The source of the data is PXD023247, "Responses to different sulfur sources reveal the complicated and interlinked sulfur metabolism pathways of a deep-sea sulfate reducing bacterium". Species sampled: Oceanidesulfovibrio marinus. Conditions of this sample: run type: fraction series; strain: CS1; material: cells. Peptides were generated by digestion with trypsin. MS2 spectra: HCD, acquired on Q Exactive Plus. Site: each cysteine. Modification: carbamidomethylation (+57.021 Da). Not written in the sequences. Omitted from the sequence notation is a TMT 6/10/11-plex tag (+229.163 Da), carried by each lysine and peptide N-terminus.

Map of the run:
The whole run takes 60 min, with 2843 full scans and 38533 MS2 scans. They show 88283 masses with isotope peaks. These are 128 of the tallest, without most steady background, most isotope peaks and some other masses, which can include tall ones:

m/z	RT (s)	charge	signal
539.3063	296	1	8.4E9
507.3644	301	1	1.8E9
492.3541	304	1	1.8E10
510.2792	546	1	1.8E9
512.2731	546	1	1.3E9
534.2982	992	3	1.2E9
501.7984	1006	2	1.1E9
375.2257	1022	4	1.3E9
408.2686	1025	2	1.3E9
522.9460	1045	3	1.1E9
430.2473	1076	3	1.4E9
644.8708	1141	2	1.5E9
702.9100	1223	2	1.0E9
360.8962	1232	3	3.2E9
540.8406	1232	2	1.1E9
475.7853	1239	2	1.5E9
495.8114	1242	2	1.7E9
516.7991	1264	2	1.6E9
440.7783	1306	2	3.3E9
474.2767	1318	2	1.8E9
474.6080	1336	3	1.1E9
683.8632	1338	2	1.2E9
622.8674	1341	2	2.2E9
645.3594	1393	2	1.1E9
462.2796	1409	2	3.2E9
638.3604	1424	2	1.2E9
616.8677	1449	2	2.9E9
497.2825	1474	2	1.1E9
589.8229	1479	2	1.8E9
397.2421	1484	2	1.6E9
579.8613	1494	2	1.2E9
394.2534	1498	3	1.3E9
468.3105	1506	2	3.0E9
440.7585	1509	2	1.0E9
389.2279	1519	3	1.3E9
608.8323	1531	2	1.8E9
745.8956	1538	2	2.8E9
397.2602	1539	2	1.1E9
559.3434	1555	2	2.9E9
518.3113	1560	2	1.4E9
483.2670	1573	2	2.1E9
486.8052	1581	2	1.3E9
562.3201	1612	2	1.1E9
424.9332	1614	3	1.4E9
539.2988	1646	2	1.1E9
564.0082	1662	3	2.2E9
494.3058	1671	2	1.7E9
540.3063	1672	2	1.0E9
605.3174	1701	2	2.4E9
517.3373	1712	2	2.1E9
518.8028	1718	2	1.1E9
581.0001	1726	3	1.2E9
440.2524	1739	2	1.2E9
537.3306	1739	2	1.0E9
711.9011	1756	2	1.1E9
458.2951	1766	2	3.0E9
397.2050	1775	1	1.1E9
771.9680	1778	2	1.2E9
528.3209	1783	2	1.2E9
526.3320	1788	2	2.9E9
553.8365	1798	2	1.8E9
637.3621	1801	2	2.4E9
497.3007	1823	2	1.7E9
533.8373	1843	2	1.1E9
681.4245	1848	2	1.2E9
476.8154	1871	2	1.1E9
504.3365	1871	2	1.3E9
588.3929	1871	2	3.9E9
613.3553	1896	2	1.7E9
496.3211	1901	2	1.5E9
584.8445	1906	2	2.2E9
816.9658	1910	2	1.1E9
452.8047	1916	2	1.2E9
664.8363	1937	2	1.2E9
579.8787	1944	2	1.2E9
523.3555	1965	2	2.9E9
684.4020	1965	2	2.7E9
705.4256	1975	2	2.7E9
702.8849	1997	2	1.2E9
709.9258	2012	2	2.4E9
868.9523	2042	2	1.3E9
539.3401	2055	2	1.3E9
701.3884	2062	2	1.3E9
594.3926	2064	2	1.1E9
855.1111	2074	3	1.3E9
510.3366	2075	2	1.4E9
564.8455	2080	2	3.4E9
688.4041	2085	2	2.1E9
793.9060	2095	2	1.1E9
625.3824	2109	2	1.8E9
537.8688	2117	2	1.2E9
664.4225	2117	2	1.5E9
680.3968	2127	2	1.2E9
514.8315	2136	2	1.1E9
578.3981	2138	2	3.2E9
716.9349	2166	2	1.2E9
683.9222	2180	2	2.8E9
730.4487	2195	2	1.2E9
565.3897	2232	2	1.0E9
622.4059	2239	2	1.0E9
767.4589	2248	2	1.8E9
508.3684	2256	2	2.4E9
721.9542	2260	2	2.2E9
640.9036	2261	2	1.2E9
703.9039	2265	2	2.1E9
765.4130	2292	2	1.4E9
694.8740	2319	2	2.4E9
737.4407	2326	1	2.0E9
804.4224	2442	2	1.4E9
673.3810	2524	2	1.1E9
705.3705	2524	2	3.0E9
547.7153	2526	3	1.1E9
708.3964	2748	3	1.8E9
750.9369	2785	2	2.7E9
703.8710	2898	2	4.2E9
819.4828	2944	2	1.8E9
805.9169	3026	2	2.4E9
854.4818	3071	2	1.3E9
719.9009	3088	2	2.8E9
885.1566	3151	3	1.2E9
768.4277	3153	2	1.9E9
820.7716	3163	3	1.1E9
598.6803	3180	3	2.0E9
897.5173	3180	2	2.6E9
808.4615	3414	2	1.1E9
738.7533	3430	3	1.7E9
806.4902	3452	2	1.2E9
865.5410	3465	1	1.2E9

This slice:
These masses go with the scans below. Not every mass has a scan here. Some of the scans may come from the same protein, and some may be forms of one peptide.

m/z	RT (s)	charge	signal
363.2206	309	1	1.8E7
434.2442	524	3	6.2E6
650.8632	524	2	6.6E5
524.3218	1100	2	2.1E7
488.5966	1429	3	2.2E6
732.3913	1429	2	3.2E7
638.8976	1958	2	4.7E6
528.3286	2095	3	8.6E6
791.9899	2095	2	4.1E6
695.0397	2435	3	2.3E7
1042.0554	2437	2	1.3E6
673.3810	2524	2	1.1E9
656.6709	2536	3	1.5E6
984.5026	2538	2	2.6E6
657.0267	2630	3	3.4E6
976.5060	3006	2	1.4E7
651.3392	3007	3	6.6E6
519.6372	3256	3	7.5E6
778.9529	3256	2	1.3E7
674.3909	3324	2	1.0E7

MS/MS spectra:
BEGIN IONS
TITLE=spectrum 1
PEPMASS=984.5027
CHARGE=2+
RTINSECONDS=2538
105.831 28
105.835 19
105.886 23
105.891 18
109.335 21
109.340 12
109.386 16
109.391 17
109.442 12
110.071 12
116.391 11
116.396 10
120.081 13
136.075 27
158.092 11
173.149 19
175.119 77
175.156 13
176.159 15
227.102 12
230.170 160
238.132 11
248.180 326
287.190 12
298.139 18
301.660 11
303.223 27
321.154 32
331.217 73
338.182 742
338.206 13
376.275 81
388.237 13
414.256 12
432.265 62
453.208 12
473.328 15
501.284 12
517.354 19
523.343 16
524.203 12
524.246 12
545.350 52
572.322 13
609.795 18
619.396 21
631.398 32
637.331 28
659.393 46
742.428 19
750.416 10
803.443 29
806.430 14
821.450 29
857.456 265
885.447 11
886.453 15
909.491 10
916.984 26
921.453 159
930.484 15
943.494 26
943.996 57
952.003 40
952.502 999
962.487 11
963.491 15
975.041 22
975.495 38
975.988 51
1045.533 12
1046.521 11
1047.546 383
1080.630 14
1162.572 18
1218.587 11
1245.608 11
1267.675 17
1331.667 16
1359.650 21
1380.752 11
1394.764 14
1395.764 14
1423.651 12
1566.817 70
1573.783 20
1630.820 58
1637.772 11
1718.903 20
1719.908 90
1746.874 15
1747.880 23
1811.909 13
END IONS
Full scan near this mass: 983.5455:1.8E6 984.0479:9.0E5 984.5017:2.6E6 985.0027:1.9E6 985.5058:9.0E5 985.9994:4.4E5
Annotated peaks: 175.12 y1, 338.18 y2, 453.21 y3, 524.25 y4, 637.33 y5, 750.42 y6, 821.45 y7, 1047.55 y9, 1162.57 y10, 1423.65 y12, 1637.77 y14, 331.22 b1, 432.27 b2, 545.35 b3, 659.39 b4, 806.43 b5, 921.45 b6, 1218.59 b9, 1331.67 b10, 1630.82 b13, 158.09 y1-17, 321.15 y2-17, 803.44 y7-18, 1245.61 y11-64, 1359.65 y12-64, 1573.78 y14-64, 414.26 b2-18, 742.43 b5-64, 857.46 b6-64, 1267.68 b10-64, 1380.75 b11-64, 1566.82 b13-64, 303.22 a1, 517.35 a3, 631.40 a4, 952.50 prec-64^2+, 975.50 prec-18^2+, 975.99 prec-17^2+, 227.10 internal PE, 298.14 internal PEA, 136.08 imm. Y, 230.17 cleaved tag
Possible sequences: {"TTLNM[Oxidation]DPEAIIADYR": "secure, 99%"}
Source protein: Ferrous iron transport protein B (feoB, A0ABX6NGD5)

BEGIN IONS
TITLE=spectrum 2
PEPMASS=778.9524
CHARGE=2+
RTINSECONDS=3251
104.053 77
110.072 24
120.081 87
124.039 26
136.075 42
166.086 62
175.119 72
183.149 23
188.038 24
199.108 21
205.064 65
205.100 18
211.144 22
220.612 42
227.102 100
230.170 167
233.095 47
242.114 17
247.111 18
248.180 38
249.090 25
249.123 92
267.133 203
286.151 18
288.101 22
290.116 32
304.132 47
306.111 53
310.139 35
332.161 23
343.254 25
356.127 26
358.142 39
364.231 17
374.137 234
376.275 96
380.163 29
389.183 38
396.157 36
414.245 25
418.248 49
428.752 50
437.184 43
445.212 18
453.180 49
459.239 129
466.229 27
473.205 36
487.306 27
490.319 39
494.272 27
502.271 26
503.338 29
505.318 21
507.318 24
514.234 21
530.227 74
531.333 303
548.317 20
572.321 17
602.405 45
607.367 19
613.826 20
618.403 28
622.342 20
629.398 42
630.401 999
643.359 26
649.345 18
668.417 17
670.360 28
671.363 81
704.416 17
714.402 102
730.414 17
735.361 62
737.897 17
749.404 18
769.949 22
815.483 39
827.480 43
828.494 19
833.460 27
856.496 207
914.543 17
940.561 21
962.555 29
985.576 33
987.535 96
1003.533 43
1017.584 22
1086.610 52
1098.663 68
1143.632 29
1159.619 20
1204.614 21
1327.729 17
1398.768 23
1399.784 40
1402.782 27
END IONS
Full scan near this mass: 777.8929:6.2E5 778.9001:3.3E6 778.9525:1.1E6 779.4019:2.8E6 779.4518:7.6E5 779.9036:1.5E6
Annotated peaks: 175.12 y1, 730.41 y7, 914.54 y9, 985.58 y10, 1098.66 y11, 459.24 b3, 572.32 b4, 643.36 b5, 714.40 b6, 827.48 b7, 940.56 b8, 286.15 y3-17, 769.95 prec-18^2+, 230.17 cleaved tag
Possible sequences: {"GGDLAAILSNLGAR": "probable, 90%"}
Source protein: Holliday junction branch migration complex subunit RuvB (ruvB, A0A6P1ZI36)

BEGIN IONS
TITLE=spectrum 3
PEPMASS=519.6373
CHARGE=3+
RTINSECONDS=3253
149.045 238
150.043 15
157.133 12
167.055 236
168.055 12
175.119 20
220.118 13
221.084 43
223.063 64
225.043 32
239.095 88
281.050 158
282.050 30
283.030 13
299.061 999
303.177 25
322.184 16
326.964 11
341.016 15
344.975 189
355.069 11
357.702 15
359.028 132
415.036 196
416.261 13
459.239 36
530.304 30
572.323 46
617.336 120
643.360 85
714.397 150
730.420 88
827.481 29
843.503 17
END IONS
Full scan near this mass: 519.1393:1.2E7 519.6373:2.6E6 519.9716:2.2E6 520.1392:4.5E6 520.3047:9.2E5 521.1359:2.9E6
Same neutral mass as scan 2, at another charge and at about the same time. Shared peaks include scan 2's b3, b4, b5, b6, b7, y1 and y7.
Annotated peaks: 175.12 y1, 303.18 y3, 416.26 y4, 530.30 y5, 617.34 y6, 730.42 y7, 843.50 y8, 459.24 b3, 572.32 b4, 643.36 b5, 714.40 b6, 827.48 b7
Possible sequences: {"GGDLAAILSNLGAR": "secure, 99%"}
Source protein: Holliday junction branch migration complex subunit RuvB (ruvB, A0A6P1ZI36)

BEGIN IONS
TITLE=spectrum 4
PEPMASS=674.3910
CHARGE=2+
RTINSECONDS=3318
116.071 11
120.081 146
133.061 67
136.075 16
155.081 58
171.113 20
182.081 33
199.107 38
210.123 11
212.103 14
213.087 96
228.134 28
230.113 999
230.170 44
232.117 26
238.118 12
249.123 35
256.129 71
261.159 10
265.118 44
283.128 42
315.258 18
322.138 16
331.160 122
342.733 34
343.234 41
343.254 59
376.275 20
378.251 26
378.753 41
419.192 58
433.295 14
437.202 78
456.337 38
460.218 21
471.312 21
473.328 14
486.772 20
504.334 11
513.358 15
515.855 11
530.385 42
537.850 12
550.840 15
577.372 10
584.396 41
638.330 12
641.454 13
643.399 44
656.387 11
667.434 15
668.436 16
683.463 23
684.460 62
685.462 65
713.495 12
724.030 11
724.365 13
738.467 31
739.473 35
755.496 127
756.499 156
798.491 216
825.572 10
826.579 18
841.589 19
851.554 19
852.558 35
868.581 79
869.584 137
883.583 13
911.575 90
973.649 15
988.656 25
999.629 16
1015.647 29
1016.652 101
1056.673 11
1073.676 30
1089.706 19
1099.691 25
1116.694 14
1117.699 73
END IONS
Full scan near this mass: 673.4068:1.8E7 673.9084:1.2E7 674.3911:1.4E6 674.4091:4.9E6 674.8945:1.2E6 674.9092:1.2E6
Annotated peaks: 182.08 y1, 283.13 y2, 437.20 y4, 343.25 b1, 471.31 b2, 584.40 b3, 683.46 b4, 798.49 b5, 911.58 b6, 265.12 y2-18, 322.14 y3-18, 419.19 y4-18, 315.26 a1, 883.58 a6, 136.08 imm. Y, 230.17 cleaved tag
Possible sequences: {"LQLVDLPGTY": "secure, 99%"}
Source protein: Ferrous iron transport protein B (feoB, A0ABX6NGD5)

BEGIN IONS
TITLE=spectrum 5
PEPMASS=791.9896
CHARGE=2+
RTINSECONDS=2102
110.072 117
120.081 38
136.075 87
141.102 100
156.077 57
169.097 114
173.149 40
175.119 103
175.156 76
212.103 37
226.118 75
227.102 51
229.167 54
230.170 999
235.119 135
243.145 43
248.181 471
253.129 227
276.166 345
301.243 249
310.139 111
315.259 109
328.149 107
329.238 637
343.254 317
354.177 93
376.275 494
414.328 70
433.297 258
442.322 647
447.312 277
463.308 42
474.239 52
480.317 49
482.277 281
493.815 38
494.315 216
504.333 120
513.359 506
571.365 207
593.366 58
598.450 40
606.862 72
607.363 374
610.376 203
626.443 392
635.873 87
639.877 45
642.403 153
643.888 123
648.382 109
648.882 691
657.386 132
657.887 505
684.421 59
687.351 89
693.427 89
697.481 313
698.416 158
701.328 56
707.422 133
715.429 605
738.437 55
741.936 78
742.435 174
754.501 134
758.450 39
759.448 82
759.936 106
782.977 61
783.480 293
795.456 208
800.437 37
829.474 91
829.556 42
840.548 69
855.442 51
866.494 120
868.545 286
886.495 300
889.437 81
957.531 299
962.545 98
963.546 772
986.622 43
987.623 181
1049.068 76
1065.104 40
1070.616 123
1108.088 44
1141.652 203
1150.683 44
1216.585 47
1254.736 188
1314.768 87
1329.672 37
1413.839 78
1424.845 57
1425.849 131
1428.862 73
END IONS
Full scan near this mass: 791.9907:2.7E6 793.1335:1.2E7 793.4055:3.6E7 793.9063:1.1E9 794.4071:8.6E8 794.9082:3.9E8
Annotated peaks: 376.28 y1, 433.30 y2, 504.33 y3, 715.43 y5, 829.47 y6, 886.50 y7, 957.53 y8, 1070.62 y9, 1141.65 y10, 1254.74 y11, 329.24 b1, 442.32 b2, 513.36 b3, 626.44 b4, 697.48 b5, 754.50 b6, 868.55 b7, 1150.68 b10, 301.24 a1, 414.33 a2, 598.45 a4, 840.55 a7, 782.98 prec-18^2+, 783.48 prec-17^2+, 230.17 cleaved tag
Possible sequences: {"VIALAGNPNAGK": "secure, 99%"}
Source protein: Ferrous iron transport protein B (feoB, A0ABX6NGD5)

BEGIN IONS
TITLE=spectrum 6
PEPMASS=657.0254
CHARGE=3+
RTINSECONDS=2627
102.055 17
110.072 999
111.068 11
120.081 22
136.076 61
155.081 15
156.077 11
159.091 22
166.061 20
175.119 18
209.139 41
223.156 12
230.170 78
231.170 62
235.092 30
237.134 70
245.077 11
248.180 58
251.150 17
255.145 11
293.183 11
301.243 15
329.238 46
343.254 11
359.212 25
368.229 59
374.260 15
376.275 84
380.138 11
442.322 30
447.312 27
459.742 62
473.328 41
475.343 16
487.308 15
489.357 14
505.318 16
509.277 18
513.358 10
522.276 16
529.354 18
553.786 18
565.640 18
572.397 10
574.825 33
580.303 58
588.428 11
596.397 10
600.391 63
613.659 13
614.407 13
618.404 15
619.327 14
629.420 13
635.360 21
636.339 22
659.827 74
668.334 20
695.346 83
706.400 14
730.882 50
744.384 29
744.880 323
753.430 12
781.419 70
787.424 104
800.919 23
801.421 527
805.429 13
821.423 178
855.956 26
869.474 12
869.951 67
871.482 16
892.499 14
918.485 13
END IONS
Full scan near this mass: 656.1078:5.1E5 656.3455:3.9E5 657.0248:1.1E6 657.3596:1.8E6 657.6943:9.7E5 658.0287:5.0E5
Annotated peaks: 231.17 y2, 368.23 y3, 574.83 y10^2+, 359.21 b1, 522.28 b2, 635.36 b3, 706.40 b4, 821.42 b5, 553.79 b7^2+, 659.83 b9^2+, 695.35 b10^2+, 744.88 b11^2+, 801.42 b12^2+, 869.95 b13^2+, 209.14 internal HV-28, 223.16 internal IH-28, 237.13 internal HV, 245.08 internal DE, 251.15 internal IH, 102.06 imm. E, 110.07 imm. H, 136.08 imm. Y, 230.17 cleaved tag
Possible sequences: {"EYLADERPDAVIHVL": "secure, 99%"}
Source protein: Ferrous iron transport protein B (feoB, A0ABX6NGD5)

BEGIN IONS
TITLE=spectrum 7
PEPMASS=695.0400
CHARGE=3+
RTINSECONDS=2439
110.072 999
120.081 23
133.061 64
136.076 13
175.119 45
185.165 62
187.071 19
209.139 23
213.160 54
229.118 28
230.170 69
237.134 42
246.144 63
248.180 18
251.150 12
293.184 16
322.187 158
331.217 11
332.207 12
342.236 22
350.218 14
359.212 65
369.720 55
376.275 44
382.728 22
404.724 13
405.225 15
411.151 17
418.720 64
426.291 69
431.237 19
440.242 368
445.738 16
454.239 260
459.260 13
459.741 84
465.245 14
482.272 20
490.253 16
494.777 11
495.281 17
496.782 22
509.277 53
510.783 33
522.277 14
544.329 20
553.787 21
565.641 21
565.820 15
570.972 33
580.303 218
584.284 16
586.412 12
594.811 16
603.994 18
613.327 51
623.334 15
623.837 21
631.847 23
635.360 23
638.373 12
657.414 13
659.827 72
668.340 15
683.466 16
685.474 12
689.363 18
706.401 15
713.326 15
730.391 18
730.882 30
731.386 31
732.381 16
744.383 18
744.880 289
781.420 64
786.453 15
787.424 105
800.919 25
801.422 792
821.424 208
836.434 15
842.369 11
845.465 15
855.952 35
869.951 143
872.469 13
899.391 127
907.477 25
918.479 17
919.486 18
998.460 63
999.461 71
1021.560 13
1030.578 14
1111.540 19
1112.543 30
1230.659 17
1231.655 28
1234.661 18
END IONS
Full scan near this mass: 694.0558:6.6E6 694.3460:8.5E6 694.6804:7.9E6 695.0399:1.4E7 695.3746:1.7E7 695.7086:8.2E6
Relative to scan 6, the neutral mass is about 114.04 Da heavier. Shared peaks include scan 6's b3, b4, b5, b7^2+, b9^2+, b11^2+, b12^2+ and b13^2+. Shifted by that mass, divided by the ion's charge: that scan's y3 to 482.27 (y4 here), y10^2+ to 631.85 (y11^2+ here).
Annotated peaks: 133.06 y1, 246.14 y2, 482.27 y4, 631.85 y11^2+, 689.36 y12^2+, 781.42 y14^2+, 359.21 b1, 522.28 b2, 635.36 b3, 706.40 b4, 821.42 b5, 553.79 b7^2+, 659.83 b9^2+, 744.88 b11^2+, 801.42 b12^2+, 869.95 b13^2+, 919.49 b14^2+, 229.12 y2-17, 465.25 y4-17, 623.33 y11-17^2+, 331.22 a1, 185.17 internal VI-28, 187.07 internal AD, 209.14 internal HV-28, 213.16 internal VI, 237.13 internal HV, 251.15 internal IH, 350.22 internal VIH, 110.07 imm. H, 136.08 imm. Y, 230.17 cleaved tag, 623.84 y11-17^2+ isotope
Possible sequences: {"EYLADERPDAVIHVLN": "secure, 99%"}
Source protein: Ferrous iron transport protein B (feoB, A0ABX6NGD5)

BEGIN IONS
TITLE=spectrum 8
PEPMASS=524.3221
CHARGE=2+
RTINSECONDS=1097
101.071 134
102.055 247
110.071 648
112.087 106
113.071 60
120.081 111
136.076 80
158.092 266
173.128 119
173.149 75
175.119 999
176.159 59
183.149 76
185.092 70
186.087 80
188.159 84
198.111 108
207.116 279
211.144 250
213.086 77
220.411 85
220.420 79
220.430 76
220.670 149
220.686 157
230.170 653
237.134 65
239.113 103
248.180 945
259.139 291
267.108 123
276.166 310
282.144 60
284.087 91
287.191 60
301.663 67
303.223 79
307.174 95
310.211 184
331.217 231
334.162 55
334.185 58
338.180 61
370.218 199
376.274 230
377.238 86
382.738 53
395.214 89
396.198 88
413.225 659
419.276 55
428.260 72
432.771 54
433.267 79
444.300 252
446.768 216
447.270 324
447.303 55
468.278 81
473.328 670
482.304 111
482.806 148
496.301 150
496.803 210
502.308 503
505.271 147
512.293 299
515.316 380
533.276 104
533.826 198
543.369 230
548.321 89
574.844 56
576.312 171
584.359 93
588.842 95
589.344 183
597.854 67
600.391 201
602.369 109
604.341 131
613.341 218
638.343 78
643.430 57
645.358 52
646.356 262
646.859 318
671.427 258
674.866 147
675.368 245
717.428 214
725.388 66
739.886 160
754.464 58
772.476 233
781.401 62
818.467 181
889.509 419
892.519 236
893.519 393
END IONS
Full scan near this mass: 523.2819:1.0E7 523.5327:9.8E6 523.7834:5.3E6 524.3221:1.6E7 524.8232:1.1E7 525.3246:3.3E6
Annotated peaks: 175.12 y1, 276.17 y2, 505.27 y5, 604.34 y6, 717.43 y7, 331.22 b1, 444.30 b2, 543.37 b3, 600.39 b4, 671.43 b5, 772.48 b6, 158.09 y1-17, 259.14 y2-17, 754.46 b6-18, 303.22 a1, 643.43 a5, 515.32 prec-18^2+, 112.09 imm. R-17, 230.17 cleaved tag
Possible sequences: {"TLVGATTR": "secure, 99%"}
Source protein: Holliday junction branch migration complex subunit RuvB (ruvB, A0A6P1ZI36)

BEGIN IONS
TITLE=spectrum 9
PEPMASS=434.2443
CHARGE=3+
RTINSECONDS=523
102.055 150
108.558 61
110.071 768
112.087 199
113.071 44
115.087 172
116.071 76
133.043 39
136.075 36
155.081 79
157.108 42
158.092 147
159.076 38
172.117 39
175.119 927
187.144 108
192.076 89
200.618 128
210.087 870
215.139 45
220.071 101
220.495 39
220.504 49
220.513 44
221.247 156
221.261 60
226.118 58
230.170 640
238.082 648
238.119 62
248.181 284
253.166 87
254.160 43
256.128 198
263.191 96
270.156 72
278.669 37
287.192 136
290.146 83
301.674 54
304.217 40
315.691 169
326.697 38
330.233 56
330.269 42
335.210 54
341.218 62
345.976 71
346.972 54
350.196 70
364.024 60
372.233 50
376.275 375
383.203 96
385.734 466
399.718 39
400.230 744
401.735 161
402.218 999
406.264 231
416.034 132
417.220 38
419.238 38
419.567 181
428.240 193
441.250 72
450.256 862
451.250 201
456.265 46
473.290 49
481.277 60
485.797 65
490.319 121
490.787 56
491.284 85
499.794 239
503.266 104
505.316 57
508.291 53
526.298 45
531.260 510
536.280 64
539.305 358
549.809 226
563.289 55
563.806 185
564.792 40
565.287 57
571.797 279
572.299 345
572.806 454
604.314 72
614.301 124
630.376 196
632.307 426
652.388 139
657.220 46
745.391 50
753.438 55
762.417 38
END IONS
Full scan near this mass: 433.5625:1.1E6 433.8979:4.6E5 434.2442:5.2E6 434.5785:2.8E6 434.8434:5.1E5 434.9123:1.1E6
Annotated peaks: 175.12 y1, 400.23 y3, 200.62 y3^2+, 278.67 y4^2+, 335.21 y5^2+, 385.73 y6^2+, 450.26 y7^2+, 287.19 b1, 402.22 b2, 531.26 b3, 632.31 b4, 745.39 b5, 451.25 b6^2+, 563.81 b8^2+, 157.11 y1-18, 158.09 y1-17, 383.20 y3-17, 539.31 y4-17, 270.16 y4-17^2+, 652.39 y5-17, 326.70 y5-17^2+, 753.44 y6-17, 441.25 y7-18^2+, 614.30 b4-18, 503.27 a3, 604.31 a4, 428.24 prec-18^3+, 187.14 internal TI-28, 215.14 internal TI, 226.12 internal PQ, 254.16 internal RP, 102.06 imm. E, 112.09 imm. R-17, 230.17 cleaved tag
Possible sequences: {"GDETIRPQR": "secure, 99%"}
Source protein: Holliday junction branch migration complex subunit RuvB (ruvB, A0A6P1ZI36)

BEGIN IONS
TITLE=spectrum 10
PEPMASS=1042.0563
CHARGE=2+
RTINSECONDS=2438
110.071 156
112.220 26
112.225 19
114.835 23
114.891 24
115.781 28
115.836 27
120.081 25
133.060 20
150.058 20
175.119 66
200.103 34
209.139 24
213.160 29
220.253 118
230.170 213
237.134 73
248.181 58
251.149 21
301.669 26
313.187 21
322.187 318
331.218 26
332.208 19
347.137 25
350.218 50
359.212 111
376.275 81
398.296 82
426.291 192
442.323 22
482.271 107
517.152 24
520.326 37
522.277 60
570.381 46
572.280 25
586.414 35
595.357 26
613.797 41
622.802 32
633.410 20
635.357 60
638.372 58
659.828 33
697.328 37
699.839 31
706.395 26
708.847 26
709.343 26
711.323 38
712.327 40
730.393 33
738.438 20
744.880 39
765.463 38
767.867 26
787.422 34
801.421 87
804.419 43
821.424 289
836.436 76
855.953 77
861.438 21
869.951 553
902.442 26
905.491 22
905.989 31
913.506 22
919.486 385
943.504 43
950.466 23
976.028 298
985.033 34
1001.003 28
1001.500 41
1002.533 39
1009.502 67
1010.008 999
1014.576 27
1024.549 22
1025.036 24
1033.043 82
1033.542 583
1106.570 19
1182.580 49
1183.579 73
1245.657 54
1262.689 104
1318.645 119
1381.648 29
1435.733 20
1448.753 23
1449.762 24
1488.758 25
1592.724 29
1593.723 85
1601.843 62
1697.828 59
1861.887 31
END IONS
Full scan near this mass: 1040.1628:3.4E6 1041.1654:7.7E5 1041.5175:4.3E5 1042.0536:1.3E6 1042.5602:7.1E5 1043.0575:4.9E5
The same neutral mass as scan 7, at another charge and at about the same time. The peaks in common include scan 7's b5, b9^2+, b11^2+, b12^2+, b13^2+, b14^2+, y1 and y4.
Annotated peaks: 133.06 y1, 482.27 y4, 595.36 y5, 765.46 y7, 1262.69 y11, 1448.75 y13, 359.21 b1, 522.28 b2, 635.36 b3, 706.40 b4, 821.42 b5, 950.47 b6, 1106.57 b7, 1318.65 b9, 659.83 b9^2+, 1488.76 b11, 744.88 b11^2+, 1601.84 b12, 801.42 b12^2+, 869.95 b13^2+, 919.49 b14^2+, 976.03 b15^2+, 1245.66 y11-17, 861.44 b13-17^2+, 331.22 a1, 1033.04 prec-18^2+, 1033.54 prec-17^2+, 209.14 internal HV-28, 213.16 internal VI, 237.13 internal HV, 251.15 internal IH, 350.22 internal VIH, 110.07 imm. H, 230.17 cleaved tag, 1449.76 y13 isotope
Possible sequences: {"EYLADERPDAVIHVLN": "secure, 99%"}
Source protein: Ferrous iron transport protein B (feoB, A0ABX6NGD5)

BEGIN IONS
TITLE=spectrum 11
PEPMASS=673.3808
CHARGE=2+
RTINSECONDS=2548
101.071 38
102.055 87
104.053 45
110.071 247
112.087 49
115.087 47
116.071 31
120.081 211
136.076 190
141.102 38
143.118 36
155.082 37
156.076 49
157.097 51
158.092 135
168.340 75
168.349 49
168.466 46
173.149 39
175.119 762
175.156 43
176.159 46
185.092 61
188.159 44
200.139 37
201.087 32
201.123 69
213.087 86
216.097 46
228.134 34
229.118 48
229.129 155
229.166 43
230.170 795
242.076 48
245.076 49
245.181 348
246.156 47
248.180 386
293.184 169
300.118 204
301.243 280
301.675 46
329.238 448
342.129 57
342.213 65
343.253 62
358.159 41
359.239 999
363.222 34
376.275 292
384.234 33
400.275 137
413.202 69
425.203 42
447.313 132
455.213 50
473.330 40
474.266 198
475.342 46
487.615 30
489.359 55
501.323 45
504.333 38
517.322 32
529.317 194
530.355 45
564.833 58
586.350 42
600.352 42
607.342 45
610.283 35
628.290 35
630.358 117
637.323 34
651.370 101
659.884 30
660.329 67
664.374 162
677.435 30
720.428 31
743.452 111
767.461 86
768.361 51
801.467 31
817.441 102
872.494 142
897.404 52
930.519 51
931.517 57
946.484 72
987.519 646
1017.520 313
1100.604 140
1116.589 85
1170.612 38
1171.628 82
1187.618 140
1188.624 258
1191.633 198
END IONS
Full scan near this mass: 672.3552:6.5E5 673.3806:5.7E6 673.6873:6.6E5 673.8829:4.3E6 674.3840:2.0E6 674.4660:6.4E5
Annotated peaks: 175.12 y1, 246.16 y2, 359.24 y3, 474.27 y4, 817.44 y7, 946.48 y8, 1017.52 y9, 329.24 b1, 400.28 b2, 529.32 b3, 743.45 b5, 872.49 b6, 987.52 b7, 1100.60 b8, 1171.63 b9, 158.09 y1-17, 229.13 y2-17, 342.21 y3-17, 301.24 a1, 501.32 a3, 664.37 prec-18^2+, 201.09 internal AE, 201.12 internal DL-28, 229.12 internal DL, 245.08 internal ED, 358.16 internal LED, 102.06 imm. E, 112.09 imm. R-17, 230.17 cleaved tag
Possible sequences: {"VAETLEDLAR": "secure, 99%"}
Source protein: Ferrous iron transport protein B (feoB, A0ABX6NGD5)

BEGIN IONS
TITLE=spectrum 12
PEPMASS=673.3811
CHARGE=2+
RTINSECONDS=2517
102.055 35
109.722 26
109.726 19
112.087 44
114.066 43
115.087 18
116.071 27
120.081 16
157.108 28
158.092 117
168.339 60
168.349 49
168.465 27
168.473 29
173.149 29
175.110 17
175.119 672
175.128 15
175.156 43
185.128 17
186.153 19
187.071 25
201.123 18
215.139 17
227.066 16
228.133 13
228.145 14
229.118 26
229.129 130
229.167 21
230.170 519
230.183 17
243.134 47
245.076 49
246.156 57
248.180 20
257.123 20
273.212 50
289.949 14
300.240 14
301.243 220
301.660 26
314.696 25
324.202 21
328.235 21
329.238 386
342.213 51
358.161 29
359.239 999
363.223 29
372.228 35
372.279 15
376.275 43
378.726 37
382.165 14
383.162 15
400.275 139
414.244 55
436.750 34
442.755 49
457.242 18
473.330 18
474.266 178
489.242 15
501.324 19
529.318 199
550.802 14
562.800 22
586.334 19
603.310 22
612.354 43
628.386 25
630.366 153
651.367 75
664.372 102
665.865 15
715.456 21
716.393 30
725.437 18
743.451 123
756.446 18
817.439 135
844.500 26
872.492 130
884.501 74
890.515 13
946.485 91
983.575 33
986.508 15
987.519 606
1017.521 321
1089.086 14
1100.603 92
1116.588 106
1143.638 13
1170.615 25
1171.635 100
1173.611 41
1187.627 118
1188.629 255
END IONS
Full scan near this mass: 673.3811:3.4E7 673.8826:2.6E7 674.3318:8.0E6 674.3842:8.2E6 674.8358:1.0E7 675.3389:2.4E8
Same precursor as scan 11. The peaks in common include scan 11's b9, y1, y2, y3, y4, y7, y8 and y9.
Annotated peaks: 175.12 y1, 246.16 y2, 359.24 y3, 474.27 y4, 603.31 y5, 716.39 y6, 817.44 y7, 946.49 y8, 1017.52 y9, 329.24 b1, 400.28 b2, 529.32 b3, 630.37 b4, 743.45 b5, 872.49 b6, 987.52 b7, 1100.60 b8, 1171.64 b9, 157.11 y1-18, 158.09 y1-17, 228.15 y2-18, 229.13 y2-17, 342.21 y3-17, 457.24 y4-17, 612.35 b4-18, 725.44 b5-18, 301.24 a1, 372.28 a2, 501.32 a3, 715.46 a5, 844.50 a6, 1143.64 a9, 664.37 prec-18^2+, 185.13 internal LA, 201.12 internal DL-28, 215.14 internal TL, 227.07 internal ED-18, 229.12 internal DL, 243.13 internal LE, 245.08 internal ED, 358.16 internal LED, 102.06 imm. E, 112.09 imm. R-17, 230.17 cleaved tag
Possible sequences: {"VAETLEDLAR": "secure, 99%"}
Source protein: Ferrous iron transport protein B (feoB, A0ABX6NGD5)

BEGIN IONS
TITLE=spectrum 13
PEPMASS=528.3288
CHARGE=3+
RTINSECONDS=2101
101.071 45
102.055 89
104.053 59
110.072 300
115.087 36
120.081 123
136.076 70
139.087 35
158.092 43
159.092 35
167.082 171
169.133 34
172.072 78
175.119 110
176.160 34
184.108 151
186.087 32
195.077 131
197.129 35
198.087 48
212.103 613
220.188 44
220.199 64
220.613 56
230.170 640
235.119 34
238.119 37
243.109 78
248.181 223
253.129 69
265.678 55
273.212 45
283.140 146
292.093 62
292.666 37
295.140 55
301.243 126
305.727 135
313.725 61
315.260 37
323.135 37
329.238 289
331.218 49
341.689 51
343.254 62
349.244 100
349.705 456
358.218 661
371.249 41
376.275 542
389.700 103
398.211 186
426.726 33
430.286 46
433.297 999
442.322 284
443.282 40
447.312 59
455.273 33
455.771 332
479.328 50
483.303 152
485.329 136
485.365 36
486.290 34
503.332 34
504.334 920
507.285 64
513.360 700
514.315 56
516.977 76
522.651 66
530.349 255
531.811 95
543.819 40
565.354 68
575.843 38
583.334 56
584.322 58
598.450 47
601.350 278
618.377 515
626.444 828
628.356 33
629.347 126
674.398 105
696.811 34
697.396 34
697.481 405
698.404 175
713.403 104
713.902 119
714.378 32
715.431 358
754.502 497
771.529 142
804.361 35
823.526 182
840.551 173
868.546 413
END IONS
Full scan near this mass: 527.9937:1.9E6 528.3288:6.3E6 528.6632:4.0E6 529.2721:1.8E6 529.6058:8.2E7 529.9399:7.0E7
Same neutral mass as scan 5, at another charge and at about the same time. The peaks in common include scan 5's b4, b5, b6, b7, y1, y2, y3 and y5.
Annotated peaks: 376.28 y1, 433.30 y2, 504.33 y3, 618.38 y4, 715.43 y5, 358.22 y5^2+, 329.24 b1, 442.32 b2, 513.36 b3, 626.44 b4, 697.48 b5, 754.50 b6, 868.55 b7, 601.35 y4-17, 698.40 y5-17, 349.71 y5-17^2+, 301.24 a1, 485.37 a3, 598.45 a4, 840.55 a7, 522.65 prec-17^3+, 158.09 internal NA-28, 172.07 internal GN, 184.11 internal NP-28, 186.09 internal NA, 212.10 internal NP, 243.11 internal AGN, 283.14 internal PNA, 230.17 cleaved tag
Possible sequences: {"VIALAGNPNAGK": "secure, 99%"}
Source protein: Ferrous iron transport protein B (feoB, A0ABX6NGD5)

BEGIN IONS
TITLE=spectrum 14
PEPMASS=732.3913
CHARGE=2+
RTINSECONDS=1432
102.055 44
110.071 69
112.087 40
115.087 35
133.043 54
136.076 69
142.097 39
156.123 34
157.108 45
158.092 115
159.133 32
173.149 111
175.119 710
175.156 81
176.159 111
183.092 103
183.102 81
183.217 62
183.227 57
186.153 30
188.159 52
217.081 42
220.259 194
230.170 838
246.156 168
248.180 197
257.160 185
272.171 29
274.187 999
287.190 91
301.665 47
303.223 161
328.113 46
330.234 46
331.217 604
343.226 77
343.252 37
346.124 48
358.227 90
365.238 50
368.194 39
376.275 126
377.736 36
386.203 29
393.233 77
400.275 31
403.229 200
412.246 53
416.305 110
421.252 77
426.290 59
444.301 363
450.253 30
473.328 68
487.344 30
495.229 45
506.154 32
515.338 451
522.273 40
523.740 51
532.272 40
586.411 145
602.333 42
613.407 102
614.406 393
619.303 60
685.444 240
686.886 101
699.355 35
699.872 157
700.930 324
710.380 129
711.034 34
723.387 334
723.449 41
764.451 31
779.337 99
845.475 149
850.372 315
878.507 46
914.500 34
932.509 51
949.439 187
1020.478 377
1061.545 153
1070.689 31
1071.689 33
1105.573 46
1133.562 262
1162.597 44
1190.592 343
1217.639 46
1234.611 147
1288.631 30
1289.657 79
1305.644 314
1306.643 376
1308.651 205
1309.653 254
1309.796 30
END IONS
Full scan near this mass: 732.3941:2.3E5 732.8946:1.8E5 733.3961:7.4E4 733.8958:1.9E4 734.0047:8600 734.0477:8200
Annotated peaks: 175.12 y1, 274.19 y2, 403.23 y3, 532.27 y4, 619.30 y5, 779.34 y6, 850.37 y7, 949.44 y8, 1020.48 y9, 1133.56 y10, 331.22 b1, 444.30 b2, 515.34 b3, 614.41 b4, 685.44 b5, 845.48 b6, 932.51 b7, 1061.55 b8, 1190.59 b9, 1289.66 b10, 157.11 y1-18, 158.09 y1-17, 257.16 y2-17, 386.20 y3-17, 426.29 b2-18, 914.50 b7-18, 303.22 a1, 416.31 a2, 487.34 a3, 586.41 a4, 1162.60 a9, 723.39 prec-18^2+, 217.08 internal SE, 328.11 internal SEE-18, 346.12 internal SEE, 506.15 internal CSEE, 102.06 imm. E, 112.09 imm. R-17, 133.04 imm. C(cam), 230.17 cleaved tag
Possible sequences: {"TIAVACSEEVR": "secure, 99%"}
Source protein: Holliday junction branch migration complex subunit RuvB (ruvB, A0A6P1ZI36)

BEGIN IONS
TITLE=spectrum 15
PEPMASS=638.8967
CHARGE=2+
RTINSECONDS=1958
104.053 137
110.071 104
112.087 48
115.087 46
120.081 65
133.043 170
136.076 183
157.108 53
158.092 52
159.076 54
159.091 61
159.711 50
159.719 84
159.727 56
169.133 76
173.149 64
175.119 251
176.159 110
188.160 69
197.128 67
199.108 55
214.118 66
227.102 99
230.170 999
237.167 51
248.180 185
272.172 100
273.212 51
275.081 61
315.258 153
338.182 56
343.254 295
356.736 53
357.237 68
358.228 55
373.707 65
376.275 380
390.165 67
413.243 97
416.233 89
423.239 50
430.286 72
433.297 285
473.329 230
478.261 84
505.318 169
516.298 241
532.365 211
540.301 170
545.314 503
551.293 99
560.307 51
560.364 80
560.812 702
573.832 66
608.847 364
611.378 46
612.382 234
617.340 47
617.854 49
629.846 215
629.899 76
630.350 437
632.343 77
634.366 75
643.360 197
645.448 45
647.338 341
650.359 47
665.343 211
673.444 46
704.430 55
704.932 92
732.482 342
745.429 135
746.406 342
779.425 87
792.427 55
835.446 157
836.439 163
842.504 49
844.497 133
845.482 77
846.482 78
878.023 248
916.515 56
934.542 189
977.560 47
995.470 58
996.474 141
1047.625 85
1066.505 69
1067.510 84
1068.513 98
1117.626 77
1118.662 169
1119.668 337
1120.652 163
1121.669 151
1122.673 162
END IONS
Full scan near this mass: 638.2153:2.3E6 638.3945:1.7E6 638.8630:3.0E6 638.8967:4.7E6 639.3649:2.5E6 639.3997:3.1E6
Annotated peaks: 376.28 y1, 433.30 y2, 532.37 y3, 645.45 y4, 732.48 y5, 934.54 y7, 343.25 b1, 430.29 b2, 545.31 b3, 632.34 b4, 745.43 b5, 844.50 b6, 358.23 y5-17^2+, 315.26 a1, 230.17 cleaved tag
Possible sequences: {"LSDSIVGK": "secure, 99%"}
Source protein: Putative glutamine transport system permease protein GlnP (DQK91_17575, A0A6P1ZCD7)

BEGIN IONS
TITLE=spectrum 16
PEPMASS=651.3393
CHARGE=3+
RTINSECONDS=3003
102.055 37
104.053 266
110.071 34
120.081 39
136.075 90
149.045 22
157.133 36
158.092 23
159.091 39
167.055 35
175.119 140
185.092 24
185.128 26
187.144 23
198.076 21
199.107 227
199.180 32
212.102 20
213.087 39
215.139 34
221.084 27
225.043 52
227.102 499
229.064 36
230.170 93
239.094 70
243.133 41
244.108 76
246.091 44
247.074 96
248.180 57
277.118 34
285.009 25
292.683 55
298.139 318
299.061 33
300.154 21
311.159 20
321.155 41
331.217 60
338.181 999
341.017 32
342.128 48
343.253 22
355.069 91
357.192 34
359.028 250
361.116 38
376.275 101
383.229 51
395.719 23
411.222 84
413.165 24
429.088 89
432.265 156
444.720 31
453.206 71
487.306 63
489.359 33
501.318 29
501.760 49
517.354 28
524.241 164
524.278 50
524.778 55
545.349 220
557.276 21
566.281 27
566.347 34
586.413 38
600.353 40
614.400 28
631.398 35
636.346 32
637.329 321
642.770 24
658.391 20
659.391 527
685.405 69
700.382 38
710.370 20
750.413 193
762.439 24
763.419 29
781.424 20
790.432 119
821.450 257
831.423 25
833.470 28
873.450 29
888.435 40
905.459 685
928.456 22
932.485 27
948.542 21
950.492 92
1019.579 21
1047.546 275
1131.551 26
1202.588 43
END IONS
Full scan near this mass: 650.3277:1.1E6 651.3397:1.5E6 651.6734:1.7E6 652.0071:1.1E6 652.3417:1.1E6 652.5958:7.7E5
Against scan 1, this peptide measures about 15.99 Da lighter. Shared peaks include scan 1's y1, y2, y3, y4, y5, y6, y7 and y9. Moved by the same mass: scan 1's b5 to 790.43, b6 to 905.46, b9 to 1202.59.
Annotated peaks: 175.12 y1, 338.18 y2, 453.21 y3, 524.24 y4, 637.33 y5, 750.41 y6, 821.45 y7, 950.49 y8, 1047.55 y9, 524.28 y9^2+, 331.22 b1, 432.27 b2, 545.35 b3, 659.39 b4, 790.43 b5, 905.46 b6, 1131.55 b8, 1202.59 b9, 158.09 y1-17, 321.16 y2-17, 932.49 y8-18, 888.44 b6-17, 517.35 a3, 631.40 a4, 762.44 a5, 157.13 internal AI-28, 185.09 internal DP-28, 185.13 internal AI, 187.14 internal TL-28, 199.11 internal PE-28, 213.09 internal DP, 215.14 internal TL, 227.10 internal PE, 246.09 internal NM, 247.07 internal MD, 298.14 internal PEA, 300.15 internal IAD, 342.13 internal DPE, 361.12 internal NMD, 411.22 internal PEAI, 413.17 internal DPEA, 102.06 imm. E, 104.05 imm. M, 136.08 imm. Y, 230.17 cleaved tag, 524.78 y9^2+ isotope
Possible sequences: {"TTLNMDPEAIIADYR": "secure, 99%"}
Source protein: Ferrous iron transport protein B (feoB, A0ABX6NGD5)

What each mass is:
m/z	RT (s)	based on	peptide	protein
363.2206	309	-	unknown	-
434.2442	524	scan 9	GDETIRPQR	ruvB
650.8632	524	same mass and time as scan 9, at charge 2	GDETIRPQR	ruvB
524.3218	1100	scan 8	TLVGATTR	ruvB
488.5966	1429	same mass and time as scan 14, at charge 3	TIAVACSEEVR	ruvB
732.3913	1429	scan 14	TIAVACSEEVR	ruvB
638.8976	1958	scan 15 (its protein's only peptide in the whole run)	LSDSIVGK	Putative glutamine transport system permease protein GlnP (A0A6P1ZCD7) (rests on one peptide)
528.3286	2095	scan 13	VIALAGNPNAGK	feoB
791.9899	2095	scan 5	VIALAGNPNAGK	feoB
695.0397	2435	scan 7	EYLADERPDAVIHVLN	feoB
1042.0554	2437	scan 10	EYLADERPDAVIHVLN	feoB
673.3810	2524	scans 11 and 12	VAETLEDLAR	feoB
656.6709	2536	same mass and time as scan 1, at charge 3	TTLNM[Oxidation]DPEAIIADYR	feoB
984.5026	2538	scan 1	TTLNM[Oxidation]DPEAIIADYR	feoB
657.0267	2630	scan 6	EYLADERPDAVIHVL	feoB
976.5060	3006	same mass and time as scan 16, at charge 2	TTLNMDPEAIIADYR	feoB
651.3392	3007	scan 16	TTLNMDPEAIIADYR	feoB
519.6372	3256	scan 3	GGDLAAILSNLGAR	ruvB
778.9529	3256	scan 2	GGDLAAILSNLGAR	ruvB
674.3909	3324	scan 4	LQLVDLPGTY	feoB

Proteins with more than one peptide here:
- Scans 1, 4, 5, 6, 7, 10, 11, 12, 13 and 16: 6 peptides of Ferrous iron transport protein B (feoB, A0ABX6NGD5). These scans cover residues 6-17, 53-62, 76-91, 230-239 and 247-261 of its 731 residues.
- Scans 2, 3, 8, 9 and 14: 4 peptides of Holliday junction branch migration complex subunit RuvB (ruvB, A0A6P1ZI36). These scans cover residues 7-15, 82-95, 144-151 and 273-283 of its 319 residues.